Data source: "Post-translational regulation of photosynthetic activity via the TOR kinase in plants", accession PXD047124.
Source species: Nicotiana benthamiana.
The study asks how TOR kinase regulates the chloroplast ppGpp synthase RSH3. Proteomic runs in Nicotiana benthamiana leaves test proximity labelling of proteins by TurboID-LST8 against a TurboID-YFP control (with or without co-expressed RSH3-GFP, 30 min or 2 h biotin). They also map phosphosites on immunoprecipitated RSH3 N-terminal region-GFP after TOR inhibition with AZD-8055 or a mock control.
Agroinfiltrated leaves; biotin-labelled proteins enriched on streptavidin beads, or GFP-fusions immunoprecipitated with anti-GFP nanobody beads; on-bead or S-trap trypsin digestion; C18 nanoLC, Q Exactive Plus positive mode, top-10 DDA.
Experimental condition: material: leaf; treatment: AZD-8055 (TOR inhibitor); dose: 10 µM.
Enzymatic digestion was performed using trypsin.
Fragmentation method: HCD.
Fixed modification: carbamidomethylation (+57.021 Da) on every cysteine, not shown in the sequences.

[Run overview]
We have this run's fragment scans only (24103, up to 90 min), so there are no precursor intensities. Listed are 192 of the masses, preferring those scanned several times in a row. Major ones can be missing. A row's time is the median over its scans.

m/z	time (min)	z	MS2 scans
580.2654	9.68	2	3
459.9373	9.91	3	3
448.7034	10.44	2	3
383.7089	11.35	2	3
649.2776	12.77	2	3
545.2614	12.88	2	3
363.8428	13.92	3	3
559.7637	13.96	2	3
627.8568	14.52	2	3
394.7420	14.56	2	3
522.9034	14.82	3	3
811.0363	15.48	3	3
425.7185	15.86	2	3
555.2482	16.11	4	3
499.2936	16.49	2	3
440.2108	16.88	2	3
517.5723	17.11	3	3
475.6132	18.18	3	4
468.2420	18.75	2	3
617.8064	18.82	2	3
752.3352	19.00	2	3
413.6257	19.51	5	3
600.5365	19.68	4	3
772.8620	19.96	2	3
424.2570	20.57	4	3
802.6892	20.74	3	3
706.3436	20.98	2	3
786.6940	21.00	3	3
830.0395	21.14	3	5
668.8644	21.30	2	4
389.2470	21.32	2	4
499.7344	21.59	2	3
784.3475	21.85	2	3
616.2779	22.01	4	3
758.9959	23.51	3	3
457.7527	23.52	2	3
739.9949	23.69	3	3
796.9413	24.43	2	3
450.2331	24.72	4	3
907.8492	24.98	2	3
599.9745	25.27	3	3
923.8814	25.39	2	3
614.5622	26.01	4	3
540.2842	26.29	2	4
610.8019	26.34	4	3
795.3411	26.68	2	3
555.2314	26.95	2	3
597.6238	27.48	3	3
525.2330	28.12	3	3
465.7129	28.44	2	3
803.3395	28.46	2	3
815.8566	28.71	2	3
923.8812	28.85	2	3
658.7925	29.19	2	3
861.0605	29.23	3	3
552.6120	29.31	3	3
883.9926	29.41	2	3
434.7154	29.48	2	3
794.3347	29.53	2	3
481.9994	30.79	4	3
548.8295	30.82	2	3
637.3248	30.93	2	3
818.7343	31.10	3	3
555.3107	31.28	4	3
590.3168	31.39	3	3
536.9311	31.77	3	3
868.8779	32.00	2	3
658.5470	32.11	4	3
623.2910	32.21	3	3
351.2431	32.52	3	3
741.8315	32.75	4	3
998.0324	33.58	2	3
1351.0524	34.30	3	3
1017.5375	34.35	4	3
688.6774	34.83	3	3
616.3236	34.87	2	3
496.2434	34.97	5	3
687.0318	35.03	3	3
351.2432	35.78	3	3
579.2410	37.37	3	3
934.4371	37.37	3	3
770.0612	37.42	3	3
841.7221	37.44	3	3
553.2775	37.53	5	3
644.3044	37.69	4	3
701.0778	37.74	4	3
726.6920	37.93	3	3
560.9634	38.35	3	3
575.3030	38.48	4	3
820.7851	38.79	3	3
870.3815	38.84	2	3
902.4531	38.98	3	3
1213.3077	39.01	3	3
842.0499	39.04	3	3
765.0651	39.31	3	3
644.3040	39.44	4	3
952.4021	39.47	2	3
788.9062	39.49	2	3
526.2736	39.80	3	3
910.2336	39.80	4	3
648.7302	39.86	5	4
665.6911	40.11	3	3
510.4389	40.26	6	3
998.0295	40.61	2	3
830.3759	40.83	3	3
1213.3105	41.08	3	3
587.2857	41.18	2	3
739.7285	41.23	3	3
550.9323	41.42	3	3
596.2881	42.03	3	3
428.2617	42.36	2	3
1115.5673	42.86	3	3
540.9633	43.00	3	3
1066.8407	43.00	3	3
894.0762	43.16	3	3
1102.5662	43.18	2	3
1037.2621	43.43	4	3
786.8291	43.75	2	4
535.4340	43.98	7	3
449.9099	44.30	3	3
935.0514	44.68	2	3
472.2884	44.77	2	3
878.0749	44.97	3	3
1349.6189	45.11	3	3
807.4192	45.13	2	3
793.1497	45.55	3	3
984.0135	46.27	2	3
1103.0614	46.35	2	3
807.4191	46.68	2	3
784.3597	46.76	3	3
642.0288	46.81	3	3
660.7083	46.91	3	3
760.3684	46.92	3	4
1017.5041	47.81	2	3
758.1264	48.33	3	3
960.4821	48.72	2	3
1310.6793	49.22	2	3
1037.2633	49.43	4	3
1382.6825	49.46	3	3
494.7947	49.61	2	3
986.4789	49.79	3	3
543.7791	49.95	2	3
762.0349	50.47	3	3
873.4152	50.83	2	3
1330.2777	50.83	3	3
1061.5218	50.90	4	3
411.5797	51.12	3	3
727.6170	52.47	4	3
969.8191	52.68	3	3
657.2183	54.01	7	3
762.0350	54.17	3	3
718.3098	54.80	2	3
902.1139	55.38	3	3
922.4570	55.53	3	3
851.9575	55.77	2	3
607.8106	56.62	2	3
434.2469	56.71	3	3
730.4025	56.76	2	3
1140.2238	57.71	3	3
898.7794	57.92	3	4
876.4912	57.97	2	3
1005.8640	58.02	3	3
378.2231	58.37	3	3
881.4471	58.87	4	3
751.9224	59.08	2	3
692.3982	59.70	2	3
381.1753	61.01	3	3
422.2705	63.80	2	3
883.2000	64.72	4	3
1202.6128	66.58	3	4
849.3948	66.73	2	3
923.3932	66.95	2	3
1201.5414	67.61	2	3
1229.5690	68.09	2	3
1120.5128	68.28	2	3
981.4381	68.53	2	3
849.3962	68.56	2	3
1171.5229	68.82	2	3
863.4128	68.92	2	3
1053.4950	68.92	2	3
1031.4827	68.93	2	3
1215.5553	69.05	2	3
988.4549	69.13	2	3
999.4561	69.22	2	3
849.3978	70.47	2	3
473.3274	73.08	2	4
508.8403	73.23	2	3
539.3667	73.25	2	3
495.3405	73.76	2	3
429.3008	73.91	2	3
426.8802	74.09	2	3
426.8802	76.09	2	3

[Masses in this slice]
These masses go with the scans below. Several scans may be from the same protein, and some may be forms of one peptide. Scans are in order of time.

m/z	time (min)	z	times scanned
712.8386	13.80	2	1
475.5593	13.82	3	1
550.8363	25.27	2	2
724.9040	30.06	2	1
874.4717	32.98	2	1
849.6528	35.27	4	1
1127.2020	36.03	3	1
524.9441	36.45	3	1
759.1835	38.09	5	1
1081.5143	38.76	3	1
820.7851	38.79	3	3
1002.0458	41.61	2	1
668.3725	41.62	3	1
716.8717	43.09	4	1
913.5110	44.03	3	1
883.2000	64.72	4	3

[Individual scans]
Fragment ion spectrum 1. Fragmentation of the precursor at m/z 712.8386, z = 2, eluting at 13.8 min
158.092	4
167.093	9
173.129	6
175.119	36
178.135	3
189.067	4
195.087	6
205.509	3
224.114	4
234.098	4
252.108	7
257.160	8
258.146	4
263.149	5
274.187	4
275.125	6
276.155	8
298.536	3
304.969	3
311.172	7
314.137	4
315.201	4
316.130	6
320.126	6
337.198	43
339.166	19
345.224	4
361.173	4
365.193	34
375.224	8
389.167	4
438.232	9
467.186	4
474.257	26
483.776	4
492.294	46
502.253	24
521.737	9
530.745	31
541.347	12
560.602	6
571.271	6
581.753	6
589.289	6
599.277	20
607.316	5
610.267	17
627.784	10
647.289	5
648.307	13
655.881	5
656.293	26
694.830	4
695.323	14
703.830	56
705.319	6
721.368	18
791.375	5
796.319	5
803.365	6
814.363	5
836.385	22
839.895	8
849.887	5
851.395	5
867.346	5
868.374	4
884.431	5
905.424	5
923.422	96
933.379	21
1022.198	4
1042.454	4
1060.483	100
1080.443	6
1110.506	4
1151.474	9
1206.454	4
Peak annotations: {"175.119": "y1 +R", "274.187": "y2 +V", "345.224": "y3 +A", "492.294": "y4 +F", "607.316": "y5 +D", "721.368": "y6 +N", "836.385": "y7 +D", "923.422": "y8 +S", "1060.483": "y9 +H", "530.745": "y9++", "599.277": "y10++ +H", "627.784": "y11++ +G", "656.293": "y12++ +G", "365.193": "b4", "502.253": "b5 +H", "589.289": "b6 +S", "933.379": "b9 +DND", "467.186": "b9++", "1080.443": "b10 +F", "1151.474": "b11 +A", "158.092": "y1-NH3", "257.160": "y2-NH3", "905.424": "y8-H2O", "1042.454": "y9-H2O", "521.737": "y9-H2O++", "647.289": "y12-H2O++", "571.271": "b6-H2O", "337.198": "a4", "474.257": "a5", "703.830": "prec-H2O++", "167.093": "int GH-CO", "195.087": "int GH", "252.108": "int GGH", "275.125": "int HH", "389.167": "int GGHH"}
Possible sequences:
  IGGHHSDNDFAVR [very strong]
Protein: 18 kDa Sin3-associated polypeptide (LOC107818098, A0A1S4CEE3, Nicotiana tabacum)

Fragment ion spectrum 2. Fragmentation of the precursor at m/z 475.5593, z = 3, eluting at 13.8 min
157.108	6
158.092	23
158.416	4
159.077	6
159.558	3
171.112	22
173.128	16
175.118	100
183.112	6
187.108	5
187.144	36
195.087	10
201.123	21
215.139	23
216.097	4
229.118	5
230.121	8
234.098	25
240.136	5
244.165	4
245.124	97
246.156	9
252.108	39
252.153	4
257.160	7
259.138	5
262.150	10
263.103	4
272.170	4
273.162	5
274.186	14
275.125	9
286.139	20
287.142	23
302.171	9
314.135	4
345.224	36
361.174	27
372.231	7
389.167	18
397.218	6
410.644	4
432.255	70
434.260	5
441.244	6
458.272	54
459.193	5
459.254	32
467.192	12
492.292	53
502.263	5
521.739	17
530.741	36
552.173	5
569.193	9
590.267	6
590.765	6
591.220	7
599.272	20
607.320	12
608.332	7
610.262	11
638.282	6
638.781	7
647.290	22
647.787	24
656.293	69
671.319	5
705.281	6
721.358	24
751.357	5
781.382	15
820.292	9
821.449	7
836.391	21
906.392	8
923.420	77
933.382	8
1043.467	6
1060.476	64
Same neutral mass as scan 1, in a different charge state and at about the same time. The peaks in common include scan 1's y5, y6, y7, y8, y9, y9++, y10++ and y12++.
Peak annotations: {"175.118": "y1 +R", "274.186": "y2 +V", "345.224": "y3 +A", "492.292": "y4 +F", "607.320": "y5 +D", "721.358": "y6 +N", "836.391": "y7 +D", "923.420": "y8 +S", "1060.476": "y9 +H", "530.741": "y9++", "599.272": "y10++ +H", "656.293": "y12++ +GG", "171.112": "b2 +IG", "933.382": "b9", "467.192": "b9++", "157.108": "y1-H2O", "158.092": "y1-NH3", "257.160": "y2-NH3", "906.392": "y8-NH3", "521.739": "y9-H2O++", "590.267": "y10-H2O++", "590.765": "y10-NH3++", "647.290": "y12-H2O++", "647.787": "y12-NH3++", "286.139": "b6-H2O++", "195.087": "int GH", "252.108": "int GGH", "263.103": "int DF", "275.125": "int HH", "389.167": "int GGHH"}
Possible sequences:
  IGGHHSDNDFAVR [very strong]
Protein: 18 kDa Sin3-associated polypeptide (LOC107818098, A0A1S4CEE3, Nicotiana tabacum)

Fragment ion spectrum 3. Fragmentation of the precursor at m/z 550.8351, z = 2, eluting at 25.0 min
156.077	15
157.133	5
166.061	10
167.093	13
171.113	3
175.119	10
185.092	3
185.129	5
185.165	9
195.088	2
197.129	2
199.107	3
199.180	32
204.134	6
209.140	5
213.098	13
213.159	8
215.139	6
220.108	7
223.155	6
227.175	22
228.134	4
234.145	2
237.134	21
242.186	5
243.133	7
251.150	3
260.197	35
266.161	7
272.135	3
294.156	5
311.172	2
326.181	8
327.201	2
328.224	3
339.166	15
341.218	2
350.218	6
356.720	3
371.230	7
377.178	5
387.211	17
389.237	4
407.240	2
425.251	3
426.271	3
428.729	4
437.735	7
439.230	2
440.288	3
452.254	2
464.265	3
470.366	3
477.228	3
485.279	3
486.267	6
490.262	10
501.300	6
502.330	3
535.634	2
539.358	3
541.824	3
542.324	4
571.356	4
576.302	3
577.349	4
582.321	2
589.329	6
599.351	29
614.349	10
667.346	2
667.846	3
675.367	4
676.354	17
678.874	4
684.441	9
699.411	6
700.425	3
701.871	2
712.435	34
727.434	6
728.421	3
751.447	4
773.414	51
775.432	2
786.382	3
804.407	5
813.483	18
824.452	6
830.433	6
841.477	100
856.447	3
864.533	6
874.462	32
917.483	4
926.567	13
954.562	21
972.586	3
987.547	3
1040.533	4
Peak annotations: {"156.077": "y1 +H", "213.098": "y2 +G", "326.181": "y3 +I", "425.251": "y4 +V", "751.447": "y7 +NIV", "864.533": "y8 +I", "501.300": "y9++ +H", "237.134": "b2 +VH", "350.218": "b3 +I", "464.265": "b4 +N", "577.349": "b5 +I", "195.088": "y2-H2O", "407.240": "y4-H2O", "209.140": "a2", "541.824": "prec-H2O++", "542.324": "prec-NH3++"}
Possible sequences:
  VHINIVVIGH [strong]
Protein: a variant or close relative of Elongation factor 1-alpha (P43643, Nicotiana tabacum)

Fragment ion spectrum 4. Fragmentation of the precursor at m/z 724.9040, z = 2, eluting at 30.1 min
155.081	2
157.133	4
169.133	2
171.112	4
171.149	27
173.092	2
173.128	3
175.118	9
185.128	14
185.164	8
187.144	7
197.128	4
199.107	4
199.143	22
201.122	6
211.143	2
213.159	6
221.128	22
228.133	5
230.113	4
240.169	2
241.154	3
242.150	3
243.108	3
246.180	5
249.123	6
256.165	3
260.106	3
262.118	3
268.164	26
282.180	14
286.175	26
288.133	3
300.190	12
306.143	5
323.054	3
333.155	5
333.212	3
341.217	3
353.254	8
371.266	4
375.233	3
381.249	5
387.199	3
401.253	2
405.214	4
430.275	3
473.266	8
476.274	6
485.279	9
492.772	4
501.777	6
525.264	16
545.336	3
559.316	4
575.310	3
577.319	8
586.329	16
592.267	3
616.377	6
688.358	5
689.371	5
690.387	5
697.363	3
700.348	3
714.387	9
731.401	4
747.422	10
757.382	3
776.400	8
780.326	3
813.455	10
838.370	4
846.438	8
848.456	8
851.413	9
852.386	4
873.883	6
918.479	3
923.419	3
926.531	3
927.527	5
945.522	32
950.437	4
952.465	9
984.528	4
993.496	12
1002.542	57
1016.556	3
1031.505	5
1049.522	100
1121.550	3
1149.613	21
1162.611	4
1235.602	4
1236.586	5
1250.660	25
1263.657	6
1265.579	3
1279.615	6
Peak annotations: {"246.180": "y2 +VK", "476.274": "y4 +TE", "577.319": "y5 +T", "747.422": "y7 +GL", "945.522": "y9 +PT", "473.266": "y9++", "1002.542": "y10 +G", "501.777": "y10++", "1149.613": "y11 +F", "575.310": "y11++", "1250.660": "y12 +T", "199.143": "b2 +VV", "300.190": "b3 +T", "984.528": "y10-H2O", "492.772": "y10-H2O++", "282.180": "b3-H2O", "171.149": "a2", "288.133": "int TFG-H2O", "306.143": "int TFG", "405.214": "int VTFG"}
Possible sequences:
  VVTFGPTGLTTEVK [very strong]
Protein: Elongation factor 1-alpha (P43643, Nicotiana tabacum)

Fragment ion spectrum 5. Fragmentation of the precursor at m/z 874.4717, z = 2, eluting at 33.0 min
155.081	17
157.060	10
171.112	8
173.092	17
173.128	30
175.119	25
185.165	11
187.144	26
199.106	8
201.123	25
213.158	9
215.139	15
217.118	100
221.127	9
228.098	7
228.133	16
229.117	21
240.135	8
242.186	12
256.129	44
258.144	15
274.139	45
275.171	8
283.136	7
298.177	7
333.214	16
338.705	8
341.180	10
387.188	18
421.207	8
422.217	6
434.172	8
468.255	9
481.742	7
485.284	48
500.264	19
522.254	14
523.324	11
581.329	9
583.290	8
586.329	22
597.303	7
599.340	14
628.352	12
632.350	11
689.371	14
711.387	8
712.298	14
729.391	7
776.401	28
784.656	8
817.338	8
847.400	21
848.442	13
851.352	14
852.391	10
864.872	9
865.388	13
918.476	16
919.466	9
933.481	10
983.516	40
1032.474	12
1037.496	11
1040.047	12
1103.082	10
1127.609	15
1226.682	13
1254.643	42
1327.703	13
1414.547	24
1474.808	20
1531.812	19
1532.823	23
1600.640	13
Peak annotations: {"217.118": "y2 +PT", "274.139": "y3 +G", "421.207": "y4 +F", "522.254": "y5 +T", "229.117": "b2 +VE", "387.188": "b4 +TG", "599.340": "b6 +VL", "1127.609": "b11", "1226.682": "b12 +V", "1474.808": "b14 +TF", "1531.812": "b15 +G", "199.106": "y2-H2O", "256.129": "y3-H2O", "581.329": "b6-H2O", "729.391": "b14-NH3++", "201.123": "a2", "240.135": "int TGV-H2O", "258.144": "int TGV", "1532.823": "b15 M+1"}
Possible sequences:
  VETGVLKPGM[+15.9949]VVTFGPT [strong]
Protein: Elongation factor 1-alpha (P43643, Nicotiana tabacum)

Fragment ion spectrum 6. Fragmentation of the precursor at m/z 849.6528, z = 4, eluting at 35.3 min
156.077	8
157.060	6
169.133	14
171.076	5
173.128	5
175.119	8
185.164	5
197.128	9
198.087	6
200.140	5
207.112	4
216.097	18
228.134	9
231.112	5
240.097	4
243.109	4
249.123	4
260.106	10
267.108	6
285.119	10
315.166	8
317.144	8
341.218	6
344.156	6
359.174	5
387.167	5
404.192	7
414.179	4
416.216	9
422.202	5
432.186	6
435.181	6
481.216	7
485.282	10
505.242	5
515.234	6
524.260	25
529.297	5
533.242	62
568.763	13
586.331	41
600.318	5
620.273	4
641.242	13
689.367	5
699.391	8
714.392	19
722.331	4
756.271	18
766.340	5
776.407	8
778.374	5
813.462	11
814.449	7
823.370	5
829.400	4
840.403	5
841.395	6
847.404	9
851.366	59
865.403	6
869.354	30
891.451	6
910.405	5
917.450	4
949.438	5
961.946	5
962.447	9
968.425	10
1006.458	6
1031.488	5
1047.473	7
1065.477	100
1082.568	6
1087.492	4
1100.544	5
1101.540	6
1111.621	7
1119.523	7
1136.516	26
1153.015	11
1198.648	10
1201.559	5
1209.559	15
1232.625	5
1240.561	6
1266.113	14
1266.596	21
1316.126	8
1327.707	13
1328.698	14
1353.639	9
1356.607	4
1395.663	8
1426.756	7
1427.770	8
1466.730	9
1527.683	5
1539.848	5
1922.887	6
Peak annotations: {"156.077": "y1 +H", "243.109": "y2 +S", "344.156": "y3 +T", "481.216": "y4 +H", "641.242": "y5 +C", "756.271": "y6 +D", "869.354": "y7 +L", "435.181": "y7++", "968.425": "y8 +V", "1065.477": "y9 +P", "533.242": "y9++", "1136.516": "y10 +A", "568.763": "y10++", "1356.607": "y12 +GY", "1922.887": "y18", "961.946": "y18++", "1087.492": "y20++ +NH", "1153.015": "y21++ +M", "1209.559": "y22++ +I", "1266.113": "y23++ +I", "216.097": "b3 +GAS", "766.340": "b8", "865.403": "b9 +V", "1047.473": "y9-H2O", "198.087": "b3-H2O", "285.119": "b4-H2O", "432.186": "b5-H2O", "620.273": "b7-H2O", "847.404": "b9-H2O", "169.133": "int PV-CO", "197.128": "int PV", "200.140": "int QV-CO", "228.134": "int QV", "231.112": "int FT-H2O", "249.123": "int FT", "315.166": "int SQV", "317.144": "int TSQ", "341.218": "int QVI", "359.174": "int IMN", "416.216": "int TSQV", "722.331": "int PVLDCH", "962.447": "y18++ M+1"}
Possible sequences:
  GASSFTSQVIIMNHPGQIGNGYAPVLDCHTSH [very strong]
Protein: a variant or close relative of Elongation factor 1-alpha (P43643, Nicotiana tabacum)

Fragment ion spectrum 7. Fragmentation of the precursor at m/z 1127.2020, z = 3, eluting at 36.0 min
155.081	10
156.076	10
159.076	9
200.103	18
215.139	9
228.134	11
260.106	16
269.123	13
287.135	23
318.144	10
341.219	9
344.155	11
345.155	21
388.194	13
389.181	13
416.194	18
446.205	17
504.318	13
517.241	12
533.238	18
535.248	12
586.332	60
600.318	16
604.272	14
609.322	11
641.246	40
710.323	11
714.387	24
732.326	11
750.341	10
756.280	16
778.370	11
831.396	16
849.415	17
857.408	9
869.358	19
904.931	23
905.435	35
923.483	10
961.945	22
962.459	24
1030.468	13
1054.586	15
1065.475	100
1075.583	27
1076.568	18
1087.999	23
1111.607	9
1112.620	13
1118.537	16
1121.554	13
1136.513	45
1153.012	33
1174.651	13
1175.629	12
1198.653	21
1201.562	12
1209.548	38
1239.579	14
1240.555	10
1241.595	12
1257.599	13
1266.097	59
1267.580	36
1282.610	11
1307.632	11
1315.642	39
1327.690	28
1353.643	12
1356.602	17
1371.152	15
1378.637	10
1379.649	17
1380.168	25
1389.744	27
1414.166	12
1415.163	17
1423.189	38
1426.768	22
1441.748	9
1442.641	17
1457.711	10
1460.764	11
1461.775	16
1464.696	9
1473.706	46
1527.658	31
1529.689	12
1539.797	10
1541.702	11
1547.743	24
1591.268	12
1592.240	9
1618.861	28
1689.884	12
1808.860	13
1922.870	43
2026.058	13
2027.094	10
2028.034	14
Peak annotations: {"156.076": "y1 +H", "344.155": "y3 +TS", "641.246": "y5 +CH", "756.280": "y6 +D", "869.358": "y7 +L", "1065.475": "y9 +PV", "533.238": "y9++", "1136.513": "y10 +A", "1356.602": "y12 +GY", "1527.658": "y14 +GN", "1922.870": "y18", "961.945": "y18++", "1030.468": "y19++ +H", "1153.012": "y21++ +MN", "1209.548": "y22++ +I", "1266.097": "y23++ +I", "1315.642": "y24++ +V", "1379.649": "y25++ +Q", "1423.189": "y26++ +S", "1473.706": "y27++ +T", "200.103": "b3 +GAA", "287.135": "b4 +S", "535.248": "b6 +FT", "750.341": "b8 +SQ", "849.415": "b9 +V", "1075.583": "b11 +II", "1457.711": "b14 +MNH", "1257.599": "y23-NH3++", "1371.152": "y25-NH3++", "1414.166": "y26-H2O++", "1464.696": "y27-H2O++", "269.123": "b4-H2O", "416.194": "b5-H2O", "517.241": "b6-H2O", "604.272": "b7-H2O", "732.326": "b8-H2O", "831.396": "b9-H2O", "155.081": "int PG", "159.076": "int AS", "228.134": "int QV", "341.219": "int QVI", "389.181": "int GYAP"}
Possible sequences:
  GAASFTSQVIIMNHPGQIGNGYAPVLDCHTSH [very strong]
Protein: Elongation factor 1-alpha (P43643, Nicotiana tabacum)

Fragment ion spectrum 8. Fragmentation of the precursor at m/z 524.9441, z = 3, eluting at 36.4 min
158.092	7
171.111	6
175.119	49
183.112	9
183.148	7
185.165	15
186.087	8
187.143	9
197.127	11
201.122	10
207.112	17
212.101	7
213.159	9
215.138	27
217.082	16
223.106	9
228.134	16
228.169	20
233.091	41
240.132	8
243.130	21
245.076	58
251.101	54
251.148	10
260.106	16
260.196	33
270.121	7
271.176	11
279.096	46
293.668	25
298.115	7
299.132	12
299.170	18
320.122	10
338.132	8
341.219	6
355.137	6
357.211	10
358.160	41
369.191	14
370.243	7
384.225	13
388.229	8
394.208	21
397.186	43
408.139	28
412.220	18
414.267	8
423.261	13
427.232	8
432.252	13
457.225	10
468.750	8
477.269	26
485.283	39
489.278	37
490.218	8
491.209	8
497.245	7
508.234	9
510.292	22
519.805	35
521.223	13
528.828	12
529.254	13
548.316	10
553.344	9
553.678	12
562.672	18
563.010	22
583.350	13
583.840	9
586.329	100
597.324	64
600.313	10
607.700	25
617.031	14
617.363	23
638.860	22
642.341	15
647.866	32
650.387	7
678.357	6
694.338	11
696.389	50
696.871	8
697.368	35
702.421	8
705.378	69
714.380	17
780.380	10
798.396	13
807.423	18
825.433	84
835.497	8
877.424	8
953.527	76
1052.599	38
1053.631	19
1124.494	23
Peak annotations: {"260.196": "y2 +LK", "423.261": "y3 +Y", "510.292": "y4 +S", "597.324": "y5 +S", "696.389": "y6 +V", "825.433": "y7 +E", "953.527": "y8 +K", "477.269": "y8++", "1052.599": "y9 +V", "583.350": "y10++ +I", "647.866": "y11++ +E", "705.378": "y12++ +D", "279.096": "b2 +YD", "408.139": "b3 +E", "521.223": "b4 +I", "877.424": "b7 +VKE", "807.423": "y7-H2O", "468.750": "y8-NH3++", "638.860": "y11-H2O++", "696.871": "y12-NH3++", "251.101": "a2", "320.122": "int SSY-H2O", "338.132": "int SSY", "357.211": "int VKE", "358.160": "int DEI", "457.225": "int DEIV"}
Possible sequences:
  YDEIVKEVSSYLK [very strong]
Protein: Elongation factor 1-alpha (P43643, Nicotiana tabacum)

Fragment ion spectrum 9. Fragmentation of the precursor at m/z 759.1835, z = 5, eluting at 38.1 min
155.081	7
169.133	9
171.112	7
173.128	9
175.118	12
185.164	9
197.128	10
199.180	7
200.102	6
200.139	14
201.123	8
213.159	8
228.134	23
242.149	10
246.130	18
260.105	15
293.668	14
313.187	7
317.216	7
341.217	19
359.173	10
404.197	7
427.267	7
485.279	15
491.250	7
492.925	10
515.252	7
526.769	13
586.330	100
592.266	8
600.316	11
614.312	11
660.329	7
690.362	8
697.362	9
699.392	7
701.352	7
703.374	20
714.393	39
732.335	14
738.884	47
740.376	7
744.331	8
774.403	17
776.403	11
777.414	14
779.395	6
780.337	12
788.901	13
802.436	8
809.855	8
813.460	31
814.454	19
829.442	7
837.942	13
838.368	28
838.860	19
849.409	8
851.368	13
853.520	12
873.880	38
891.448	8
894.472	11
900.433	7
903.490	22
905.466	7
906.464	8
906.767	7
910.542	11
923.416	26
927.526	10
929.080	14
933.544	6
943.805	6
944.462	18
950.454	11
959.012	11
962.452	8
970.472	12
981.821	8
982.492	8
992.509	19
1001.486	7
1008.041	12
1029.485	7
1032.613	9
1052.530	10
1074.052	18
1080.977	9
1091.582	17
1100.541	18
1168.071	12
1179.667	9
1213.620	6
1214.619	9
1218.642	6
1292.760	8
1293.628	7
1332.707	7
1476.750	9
Compared with scan 7, this peptide measures about 412.30 Da heavier. The peaks in common include that scan's b3 and b9. Moved by the same mass, divided by the ion's charge: that scan's y18++ to 1168.071 (y22++ here).
Peak annotations: {"317.216": "y3 +AVK", "1052.530": "y9", "526.769": "y9++", "690.362": "y12++ +VLD", "1476.750": "y13 +P", "738.884": "y13++", "492.925": "y13+++", "774.403": "y14++ +A", "970.472": "y18++", "1168.071": "y22++", "1293.628": "y24++ +NH", "981.821": "y27+++ +IIM", "200.102": "b3 +GAA", "849.409": "b9", "732.335": "b8-H2O"}
Possible sequences:
  GAASFTSQVIIMNHPGQIGN[+0.9840]GYAPVLDCHTSHIAVK [strong]
Protein: Elongation factor 1-alpha (P43643, Nicotiana tabacum)

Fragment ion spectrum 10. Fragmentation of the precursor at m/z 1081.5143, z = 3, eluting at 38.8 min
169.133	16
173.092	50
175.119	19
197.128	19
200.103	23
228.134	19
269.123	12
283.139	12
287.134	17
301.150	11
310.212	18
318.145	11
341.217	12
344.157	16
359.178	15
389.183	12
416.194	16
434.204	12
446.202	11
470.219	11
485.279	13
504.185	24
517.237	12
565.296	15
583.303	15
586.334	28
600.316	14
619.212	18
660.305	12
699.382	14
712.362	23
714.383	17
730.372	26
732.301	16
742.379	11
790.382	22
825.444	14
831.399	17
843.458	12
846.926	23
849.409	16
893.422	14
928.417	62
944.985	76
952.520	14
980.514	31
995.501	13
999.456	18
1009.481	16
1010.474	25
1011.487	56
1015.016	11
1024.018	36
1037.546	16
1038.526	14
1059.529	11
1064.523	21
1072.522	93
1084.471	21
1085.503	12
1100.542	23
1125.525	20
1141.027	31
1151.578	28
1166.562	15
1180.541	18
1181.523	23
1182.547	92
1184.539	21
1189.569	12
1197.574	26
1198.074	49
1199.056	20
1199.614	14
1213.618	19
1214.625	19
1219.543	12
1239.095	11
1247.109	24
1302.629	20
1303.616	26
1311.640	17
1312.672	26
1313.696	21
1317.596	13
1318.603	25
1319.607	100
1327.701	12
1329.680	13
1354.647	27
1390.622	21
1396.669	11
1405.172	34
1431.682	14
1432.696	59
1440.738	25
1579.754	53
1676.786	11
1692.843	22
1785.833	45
Relative to scan 7, this peptide measures about 137.06 Da lighter. Shared peaks include that scan's b3, b4 and b9. Moved by the same mass: scan 7's y5 to 504.185 (y4 here), y6 to 619.212 (y5 here), y7 to 732.301 (y6 here), y9 to 928.417 (y8 here), y10 to 999.456 (y9 here).
Peak annotations: {"344.157": "y3 +HTS", "504.185": "y4 +C", "619.212": "y5 +D", "732.301": "y6 +L", "416.194": "y7++ +V", "928.417": "y8 +P", "999.456": "y9 +A", "1219.543": "y11 +GY", "1390.622": "y13 +GN", "1785.833": "y17", "893.422": "y17++", "1084.471": "y20++ +MNH", "1141.027": "y21++ +I", "1197.574": "y22++ +I", "1247.109": "y23++ +V", "1354.647": "y25++ +SQ", "1405.172": "y26++ +T", "200.103": "b3 +GAA", "287.134": "b4 +S", "434.204": "b5 +F", "849.409": "b9", "1312.672": "b26++", "1396.669": "y26-NH3++", "269.123": "b4-H2O", "517.237": "b6-H2O", "831.399": "b9-H2O", "1303.616": "b13-NH3", "1198.074": "b24-NH3++", "283.139": "int PGQ", "310.212": "int PVL", "341.217": "int QVI", "359.178": "int IMN", "389.183": "int GYAP"}
Possible sequences:
  GAASFTSQVIIMNHPGQIGNGYAPVLDCHTS [very strong]
Protein: Elongation factor 1-alpha (P43643, Nicotiana tabacum)

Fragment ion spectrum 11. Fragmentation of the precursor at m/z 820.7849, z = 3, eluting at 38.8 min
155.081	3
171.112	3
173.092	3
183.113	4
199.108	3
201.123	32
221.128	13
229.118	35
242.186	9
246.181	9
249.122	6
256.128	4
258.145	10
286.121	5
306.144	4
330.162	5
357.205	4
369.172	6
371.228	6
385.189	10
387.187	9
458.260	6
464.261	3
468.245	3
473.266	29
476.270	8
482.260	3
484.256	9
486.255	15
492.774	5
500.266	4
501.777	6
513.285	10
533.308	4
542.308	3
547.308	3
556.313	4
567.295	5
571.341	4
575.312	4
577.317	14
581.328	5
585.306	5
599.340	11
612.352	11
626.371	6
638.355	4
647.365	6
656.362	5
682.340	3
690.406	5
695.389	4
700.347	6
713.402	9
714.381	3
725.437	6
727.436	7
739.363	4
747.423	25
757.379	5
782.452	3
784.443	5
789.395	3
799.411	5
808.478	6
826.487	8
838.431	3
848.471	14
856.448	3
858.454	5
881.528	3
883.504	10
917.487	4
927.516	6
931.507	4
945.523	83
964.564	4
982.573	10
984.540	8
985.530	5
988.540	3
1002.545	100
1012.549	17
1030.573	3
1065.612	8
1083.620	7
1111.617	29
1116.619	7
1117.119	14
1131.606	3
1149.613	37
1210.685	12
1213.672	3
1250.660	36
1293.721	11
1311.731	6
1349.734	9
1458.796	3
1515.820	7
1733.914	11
Compared with scan 4, this peptide measures about 1011.54 Da heavier. Recurring here: scan 4's y7, y9, y9++, y10, y10++, y11, y11++ and y12. Shifted by that mass: that scan's b2 to 1210.685 (b12 here), b3 to 1311.731 (b13 here).
Peak annotations: {"246.181": "y2 +VK", "476.270": "y4 +TE", "577.317": "y5 +T", "690.406": "y6 +L", "747.423": "y7 +G", "848.471": "y8 +T", "945.523": "y9 +P", "473.266": "y9++", "1002.545": "y10 +G", "501.777": "y10++", "1149.613": "y11 +F", "575.312": "y11++", "1250.660": "y12 +T", "1349.734": "y13 +V", "1733.914": "y17", "931.507": "y18++ +K", "1116.619": "y22++", "229.118": "b2 +VE", "330.162": "b3 +T", "387.187": "b4 +G", "486.255": "b5 +V", "599.340": "b6 +L", "727.436": "b7 +K", "1012.549": "b10 +PGM", "1111.617": "b11 +V", "556.313": "b11++", "1210.685": "b12 +V", "1311.731": "b13 +T", "1458.796": "b14 +F", "1515.820": "b15 +G", "458.260": "y4-H2O", "927.516": "y9-H2O", "464.261": "y9-H2O++", "984.540": "y10-H2O", "492.774": "y10-H2O++", "1131.606": "y11-H2O", "858.454": "y17-H2O++", "369.172": "b4-H2O", "468.245": "b5-H2O", "581.328": "b6-H2O", "547.308": "b11-H2O++", "1293.721": "b13-H2O", "647.365": "b13-H2O++", "201.123": "a2", "571.341": "a6", "1083.620": "a11", "155.081": "int PG", "171.112": "int GL", "199.108": "int PT", "221.128": "int TF-CO", "242.186": "int LK", "249.122": "int TF", "256.128": "int GPT", "258.145": "int TGV", "286.121": "int PGM", "306.144": "int TFG", "371.228": "int TGVL", "385.189": "int PGMV", "484.256": "int PGMVV", "585.306": "int PGMVVT", "1117.119": "y22++ M+1"}
Possible sequences:
  VETGVLKPGMVVTFGPTGLTTEVK [very strong]
Protein: Elongation factor 1-alpha (P43643, Nicotiana tabacum)

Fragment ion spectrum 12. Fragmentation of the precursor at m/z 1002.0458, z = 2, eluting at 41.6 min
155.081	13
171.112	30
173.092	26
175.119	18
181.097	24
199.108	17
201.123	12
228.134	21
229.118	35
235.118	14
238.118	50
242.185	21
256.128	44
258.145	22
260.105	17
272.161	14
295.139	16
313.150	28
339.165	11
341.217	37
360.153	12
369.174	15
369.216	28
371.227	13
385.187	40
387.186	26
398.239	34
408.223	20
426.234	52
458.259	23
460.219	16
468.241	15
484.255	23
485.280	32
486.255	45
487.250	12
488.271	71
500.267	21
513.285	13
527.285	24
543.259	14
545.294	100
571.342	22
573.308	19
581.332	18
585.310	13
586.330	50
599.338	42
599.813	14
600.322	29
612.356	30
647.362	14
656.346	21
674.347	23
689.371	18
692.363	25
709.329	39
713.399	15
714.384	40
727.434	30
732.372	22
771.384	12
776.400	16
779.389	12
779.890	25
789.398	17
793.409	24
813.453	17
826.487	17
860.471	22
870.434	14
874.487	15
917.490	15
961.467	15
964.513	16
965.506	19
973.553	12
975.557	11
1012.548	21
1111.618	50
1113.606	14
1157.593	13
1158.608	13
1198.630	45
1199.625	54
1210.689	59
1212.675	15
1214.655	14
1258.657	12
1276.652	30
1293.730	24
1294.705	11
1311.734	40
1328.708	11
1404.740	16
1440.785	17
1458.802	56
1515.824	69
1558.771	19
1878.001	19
Compared with scan 11, this peptide measures about 457.26 Da lighter. The peaks in common include that scan's b6, b7, b10, b11, b12, b13, b14 and b15. Shifted by that mass: scan 11's y9 to 488.271 (y5 here), y10 to 545.294 (y6 here), y11 to 692.363 (y7 here), y12 to 793.409 (y8 here), y17 to 1276.652 (y13 here).
Peak annotations: {"488.271": "y5", "545.294": "y6 +G", "692.363": "y7 +F", "793.409": "y8 +T", "1276.652": "y13", "229.118": "b2 +VE", "387.186": "b4 +TG", "486.255": "b5 +V", "599.338": "b6 +L", "727.434": "b7 +K", "1012.548": "b10 +PGM", "1111.618": "b11 +V", "1210.689": "b12 +V", "1311.734": "b13 +T", "1458.802": "b14 +F", "1515.824": "b15 +G", "272.161": "y3-H2O", "527.285": "y6-H2O", "674.347": "y7-H2O", "1258.657": "y13-H2O", "369.174": "b4-H2O", "468.241": "b5-H2O", "581.332": "b6-H2O", "1293.730": "b13-H2O", "1294.705": "b13-NH3", "647.362": "b13-H2O++", "1440.785": "b14-H2O", "201.123": "a2", "458.259": "a5", "571.342": "a6", "238.118": "int GPT-H2O", "256.128": "int GPT", "258.145": "int TGV", "313.150": "int GPTG", "369.216": "int PTGL", "371.227": "int TGVL", "385.187": "int PGMV", "484.255": "int PGMVV", "585.310": "int PGMVVT"}
Possible sequences:
  VETGVLKPGMVVTFGPTGLT [very strong]
Protein: Elongation factor 1-alpha (P43643, Nicotiana tabacum)

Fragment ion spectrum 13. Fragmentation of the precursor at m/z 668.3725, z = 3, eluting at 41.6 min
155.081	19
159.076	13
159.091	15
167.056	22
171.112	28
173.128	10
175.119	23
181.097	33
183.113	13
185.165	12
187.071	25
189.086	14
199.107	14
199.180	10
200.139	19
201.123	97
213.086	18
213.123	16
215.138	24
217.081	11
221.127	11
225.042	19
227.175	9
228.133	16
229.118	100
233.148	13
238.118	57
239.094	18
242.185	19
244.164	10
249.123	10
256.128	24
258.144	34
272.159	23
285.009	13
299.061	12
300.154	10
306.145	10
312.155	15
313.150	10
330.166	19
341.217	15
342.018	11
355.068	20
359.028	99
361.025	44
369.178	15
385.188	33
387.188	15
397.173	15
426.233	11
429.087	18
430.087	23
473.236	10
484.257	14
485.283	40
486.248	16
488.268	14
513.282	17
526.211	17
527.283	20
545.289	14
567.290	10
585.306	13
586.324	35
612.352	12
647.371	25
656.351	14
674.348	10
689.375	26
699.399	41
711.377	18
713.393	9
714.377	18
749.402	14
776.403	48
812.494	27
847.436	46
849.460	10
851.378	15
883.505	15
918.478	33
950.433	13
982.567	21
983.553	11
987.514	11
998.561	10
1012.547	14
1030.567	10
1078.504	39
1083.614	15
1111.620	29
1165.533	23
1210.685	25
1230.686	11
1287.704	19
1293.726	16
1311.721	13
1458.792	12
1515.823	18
Same neutral mass as scan 12, in a different charge state and at about the same time. Shared peaks include that scan's b10, b11, b12, b13, b14, b15, y5 and y6.
Peak annotations: {"233.148": "y2 +LT", "488.268": "y5 +PTG", "545.289": "y6 +G", "229.118": "b2 +VE", "330.166": "b3 +T", "387.188": "b4 +G", "486.248": "b5 +V", "1012.547": "b10", "1111.620": "b11 +V", "1210.685": "b12 +V", "1311.721": "b13 +T", "1458.792": "b14 +F", "1515.823": "b15 +G", "215.138": "y2-H2O", "272.159": "y3-H2O", "527.283": "y6-H2O", "674.348": "y7-H2O", "312.155": "b3-H2O", "369.178": "b4-H2O", "1293.726": "b13-H2O", "647.371": "b13-H2O++", "749.402": "b15-H2O++", "201.123": "a2", "1083.614": "a11", "238.118": "int GPT-H2O", "256.128": "int GPT", "258.144": "int TGV", "306.145": "int TFG", "313.150": "int GPTG", "385.188": "int PGMV", "484.257": "int PGMVV", "585.306": "int PGMVVT"}
Possible sequences:
  VETGVLKPGMVVTFGPTGLT [strong]
Protein: Elongation factor 1-alpha (P43643, Nicotiana tabacum)

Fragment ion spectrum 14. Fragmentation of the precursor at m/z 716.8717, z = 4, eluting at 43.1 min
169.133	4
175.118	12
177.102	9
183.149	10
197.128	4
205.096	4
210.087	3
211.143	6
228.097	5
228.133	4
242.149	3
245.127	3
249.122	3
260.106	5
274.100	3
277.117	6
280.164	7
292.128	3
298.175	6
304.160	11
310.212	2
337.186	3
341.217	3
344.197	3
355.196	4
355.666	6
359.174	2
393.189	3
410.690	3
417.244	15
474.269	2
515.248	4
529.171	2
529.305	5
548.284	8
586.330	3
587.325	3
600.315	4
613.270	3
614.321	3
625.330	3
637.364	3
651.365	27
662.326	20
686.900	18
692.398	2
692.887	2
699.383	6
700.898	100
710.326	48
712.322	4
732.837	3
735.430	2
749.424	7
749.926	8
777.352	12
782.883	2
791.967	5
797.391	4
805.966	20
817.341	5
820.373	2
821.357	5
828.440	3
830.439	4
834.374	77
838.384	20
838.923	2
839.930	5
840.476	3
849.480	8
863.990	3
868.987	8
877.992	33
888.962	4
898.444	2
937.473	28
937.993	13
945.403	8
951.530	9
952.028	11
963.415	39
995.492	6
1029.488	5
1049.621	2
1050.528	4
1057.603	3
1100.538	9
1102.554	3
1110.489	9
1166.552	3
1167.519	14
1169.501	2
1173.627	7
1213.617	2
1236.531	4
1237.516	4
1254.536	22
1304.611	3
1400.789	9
Peak annotations: {"175.118": "y1 +R", "304.160": "y2 +E", "417.244": "y3 +I", "548.284": "y4 +M", "662.326": "y5 +N", "777.352": "y6 +D", "834.374": "y7 +G", "963.415": "y8 +E", "1110.489": "y9 +F", "1254.536": "y11 +SG", "732.837": "y13++ +PI", "1057.603": "b9", "529.305": "b9++", "651.365": "b11++ +PF", "1400.789": "b12 +V", "700.898": "b12++", "749.424": "b13++ +P", "805.966": "b14++ +I", "849.480": "b15++ +S", "877.992": "b16++ +G", "951.530": "b17++ +F", "817.341": "y7-NH3", "945.403": "y8-H2O", "1236.531": "y11-H2O", "1237.516": "y11-NH3", "310.212": "b3-NH3", "586.330": "b5-H2O", "840.476": "b15-H2O++", "868.987": "b16-H2O++", "169.133": "int VP-CO", "177.102": "int GF-CO", "183.149": "int IP-CO", "197.128": "int VP", "205.096": "int GF", "211.143": "int IP", "245.127": "int PF", "249.122": "int FE-CO", "277.117": "int FE", "280.164": "int PIS-H2O", "292.128": "int SGF", "298.175": "int PIS", "344.197": "int PFV", "355.196": "int PISG", "359.174": "int NMI", "749.926": "b13++ M+1", "952.028": "b17++ M+1"}
Possible sequences:
  K[+42.0470]VGYNPDKIPFVPISGFEGDNMIER [moderate]
  KVGYNPDK[+42.0470]IPFVPISGFEGDNMIER [very weak]
The site of the modification is ambiguous.
Protein: Elongation factor 1-alpha (P43643, Nicotiana tabacum), if the peptide is right

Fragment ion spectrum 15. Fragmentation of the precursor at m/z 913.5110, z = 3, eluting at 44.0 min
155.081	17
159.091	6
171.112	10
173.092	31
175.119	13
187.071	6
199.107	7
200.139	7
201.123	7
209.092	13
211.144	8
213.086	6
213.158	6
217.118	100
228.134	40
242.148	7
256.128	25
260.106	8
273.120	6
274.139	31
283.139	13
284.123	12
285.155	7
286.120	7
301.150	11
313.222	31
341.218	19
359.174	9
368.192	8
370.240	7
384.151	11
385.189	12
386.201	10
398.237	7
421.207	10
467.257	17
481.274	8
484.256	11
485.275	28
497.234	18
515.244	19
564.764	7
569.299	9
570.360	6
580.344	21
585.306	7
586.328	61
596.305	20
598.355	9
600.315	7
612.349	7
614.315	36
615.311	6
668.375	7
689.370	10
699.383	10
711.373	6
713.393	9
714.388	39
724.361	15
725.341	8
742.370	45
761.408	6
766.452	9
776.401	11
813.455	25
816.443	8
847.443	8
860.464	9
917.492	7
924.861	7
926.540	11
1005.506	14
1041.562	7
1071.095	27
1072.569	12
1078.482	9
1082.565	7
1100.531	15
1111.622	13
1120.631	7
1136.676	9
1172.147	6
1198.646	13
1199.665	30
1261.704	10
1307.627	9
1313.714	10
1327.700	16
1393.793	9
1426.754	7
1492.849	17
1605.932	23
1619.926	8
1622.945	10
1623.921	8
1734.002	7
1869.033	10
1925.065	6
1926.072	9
Against scan 5, this peptide measures about 990.58 Da heavier. Shared peaks include that scan's y2, y3 and y4.
Peak annotations: {"217.118": "y2 +PT", "274.139": "y3 +G", "421.207": "y4 +F", "1005.506": "y10", "1071.095": "y21++", "1120.631": "y22++ +V", "1199.665": "y24++ +GT", "171.112": "b2 +IG", "228.134": "b3 +G", "341.218": "b4 +I", "398.237": "b5 +G", "598.355": "b7 +TV", "1393.793": "b15", "1492.849": "b16 +V", "1605.932": "b17 +L", "1261.704": "b26++", "199.107": "y2-H2O", "256.128": "y3-H2O", "1111.622": "y22-H2O++", "481.274": "b6-H2O", "580.344": "b7-H2O", "200.139": "a3", "313.222": "a4", "570.360": "a7", "285.155": "int GGIG", "286.120": "int PGM", "385.189": "int PGMV", "484.256": "int PGMVV", "585.306": "int PGMVVT"}
Possible sequences:
  IGGIGTVPVGRVETGVLKPGMVVTFGPT [strong]
Protein: Elongation factor 1-alpha (P43643, Nicotiana tabacum)

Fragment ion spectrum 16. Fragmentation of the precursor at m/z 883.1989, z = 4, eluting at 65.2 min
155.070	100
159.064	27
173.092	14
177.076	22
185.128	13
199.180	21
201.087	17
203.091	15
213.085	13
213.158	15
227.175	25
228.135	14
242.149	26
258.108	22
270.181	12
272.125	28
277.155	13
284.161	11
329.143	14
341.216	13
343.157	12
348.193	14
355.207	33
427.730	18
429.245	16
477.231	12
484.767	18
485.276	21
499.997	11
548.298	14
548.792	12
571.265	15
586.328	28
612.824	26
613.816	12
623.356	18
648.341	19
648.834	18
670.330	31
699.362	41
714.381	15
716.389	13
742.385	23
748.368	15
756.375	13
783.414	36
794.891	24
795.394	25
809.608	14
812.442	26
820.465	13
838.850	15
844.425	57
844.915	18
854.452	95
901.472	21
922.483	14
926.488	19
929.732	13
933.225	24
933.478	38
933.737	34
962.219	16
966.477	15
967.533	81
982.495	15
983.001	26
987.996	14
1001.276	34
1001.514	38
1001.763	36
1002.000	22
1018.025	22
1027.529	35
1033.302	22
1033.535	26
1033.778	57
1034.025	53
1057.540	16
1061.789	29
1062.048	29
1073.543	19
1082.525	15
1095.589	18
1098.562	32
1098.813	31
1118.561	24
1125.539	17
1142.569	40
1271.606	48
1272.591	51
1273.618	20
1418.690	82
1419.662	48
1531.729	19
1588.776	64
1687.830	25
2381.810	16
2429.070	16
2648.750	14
Peak annotations: {"355.207": "y3 +HAK", "699.362": "y6 +CAI", "812.442": "y7 +L", "926.488": "y8 +N", "1027.529": "y9 +T", "1142.569": "y10 +D", "1271.606": "y11 +E", "1418.690": "y12 +F", "1531.729": "y13 +L", "1588.776": "y14 +G", "794.891": "y14++", "1687.830": "y15 +V", "844.425": "y15++", "982.495": "y17++ +YL", "1018.025": "y18++ +A", "1082.525": "y19++ +E", "571.265": "b5", "670.330": "b6 +V", "783.414": "b7 +L", "854.452": "b8 +A", "427.730": "b8++", "967.533": "b9 +L", "1095.589": "b10 +Q", "548.298": "b10++", "612.824": "b11++ +E", "648.341": "b12++ +A", "748.368": "b14++ +AE", "1125.539": "y10-NH3", "1073.543": "y19-H2O++", "1273.618": "y23-NH3++", "270.181": "int LVG", "272.125": "int EAA", "329.143": "int QEA", "348.193": "int AYL", "477.231": "int EAYL", "795.394": "y14++ M+1", "983.001": "y17++ M+1"}
Possible sequences:
  FQSHAVLALQEAAEAYLVGLFEDTNLCAIHAK [very strong]
Protein: Histone H3.3 (H3, Q76N23, Nicotiana tabacum)

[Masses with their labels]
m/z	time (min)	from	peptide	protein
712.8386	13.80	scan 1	IGGHHSDNDFAVR	18 kDa Sin3-associated polypeptide (A0A1S4CEE3)
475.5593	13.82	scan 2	IGGHHSDNDFAVR	18 kDa Sin3-associated polypeptide (A0A1S4CEE3)
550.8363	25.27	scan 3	VHINIVVIGH	a variant or close relative of Elongation factor 1-alpha (P43643)
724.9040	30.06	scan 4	VVTFGPTGLTTEVK	Elongation factor 1-alpha (P43643)
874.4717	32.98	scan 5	VETGVLKPGM[+15.9949]VVTFGPT	Elongation factor 1-alpha (P43643)
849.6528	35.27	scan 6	GASSFTSQVIIMNHPGQIGNGYAPVLDCHTSH	a variant or close relative of Elongation factor 1-alpha (P43643)
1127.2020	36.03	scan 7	GAASFTSQVIIMNHPGQIGNGYAPVLDCHTSH	Elongation factor 1-alpha (P43643)
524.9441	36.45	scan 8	YDEIVKEVSSYLK	Elongation factor 1-alpha (P43643)
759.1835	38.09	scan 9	GAASFTSQVIIMNHPGQIGN[+0.9840]GYAPVLDCHTSHIAVK	Elongation factor 1-alpha (P43643)
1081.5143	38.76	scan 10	GAASFTSQVIIMNHPGQIGNGYAPVLDCHTS	Elongation factor 1-alpha (P43643)
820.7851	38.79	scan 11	VETGVLKPGMVVTFGPTGLTTEVK	Elongation factor 1-alpha (P43643)
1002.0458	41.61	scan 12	VETGVLKPGMVVTFGPTGLT	Elongation factor 1-alpha (P43643)
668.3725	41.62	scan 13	VETGVLKPGMVVTFGPTGLT	Elongation factor 1-alpha (P43643)
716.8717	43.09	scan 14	K[+42.0470]VGYNPDKIPFVPISGFEGDNMIER (uncertain)	Elongation factor 1-alpha (P43643), if the peptide is right
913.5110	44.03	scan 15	IGGIGTVPVGRVETGVLKPGMVVTFGPT	Elongation factor 1-alpha (P43643)
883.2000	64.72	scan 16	FQSHAVLALQEAAEAYLVGLFEDTNLCAIHAK	H3

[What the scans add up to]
- Scans 3, 4, 5, 6, 7, 8, 9, 10, 11, 12, 13 and 15: 11 peptides of Elongation factor 1-alpha (P43643, Nicotiana tabacum) or of its close relatives. Scan 14 may belong here too.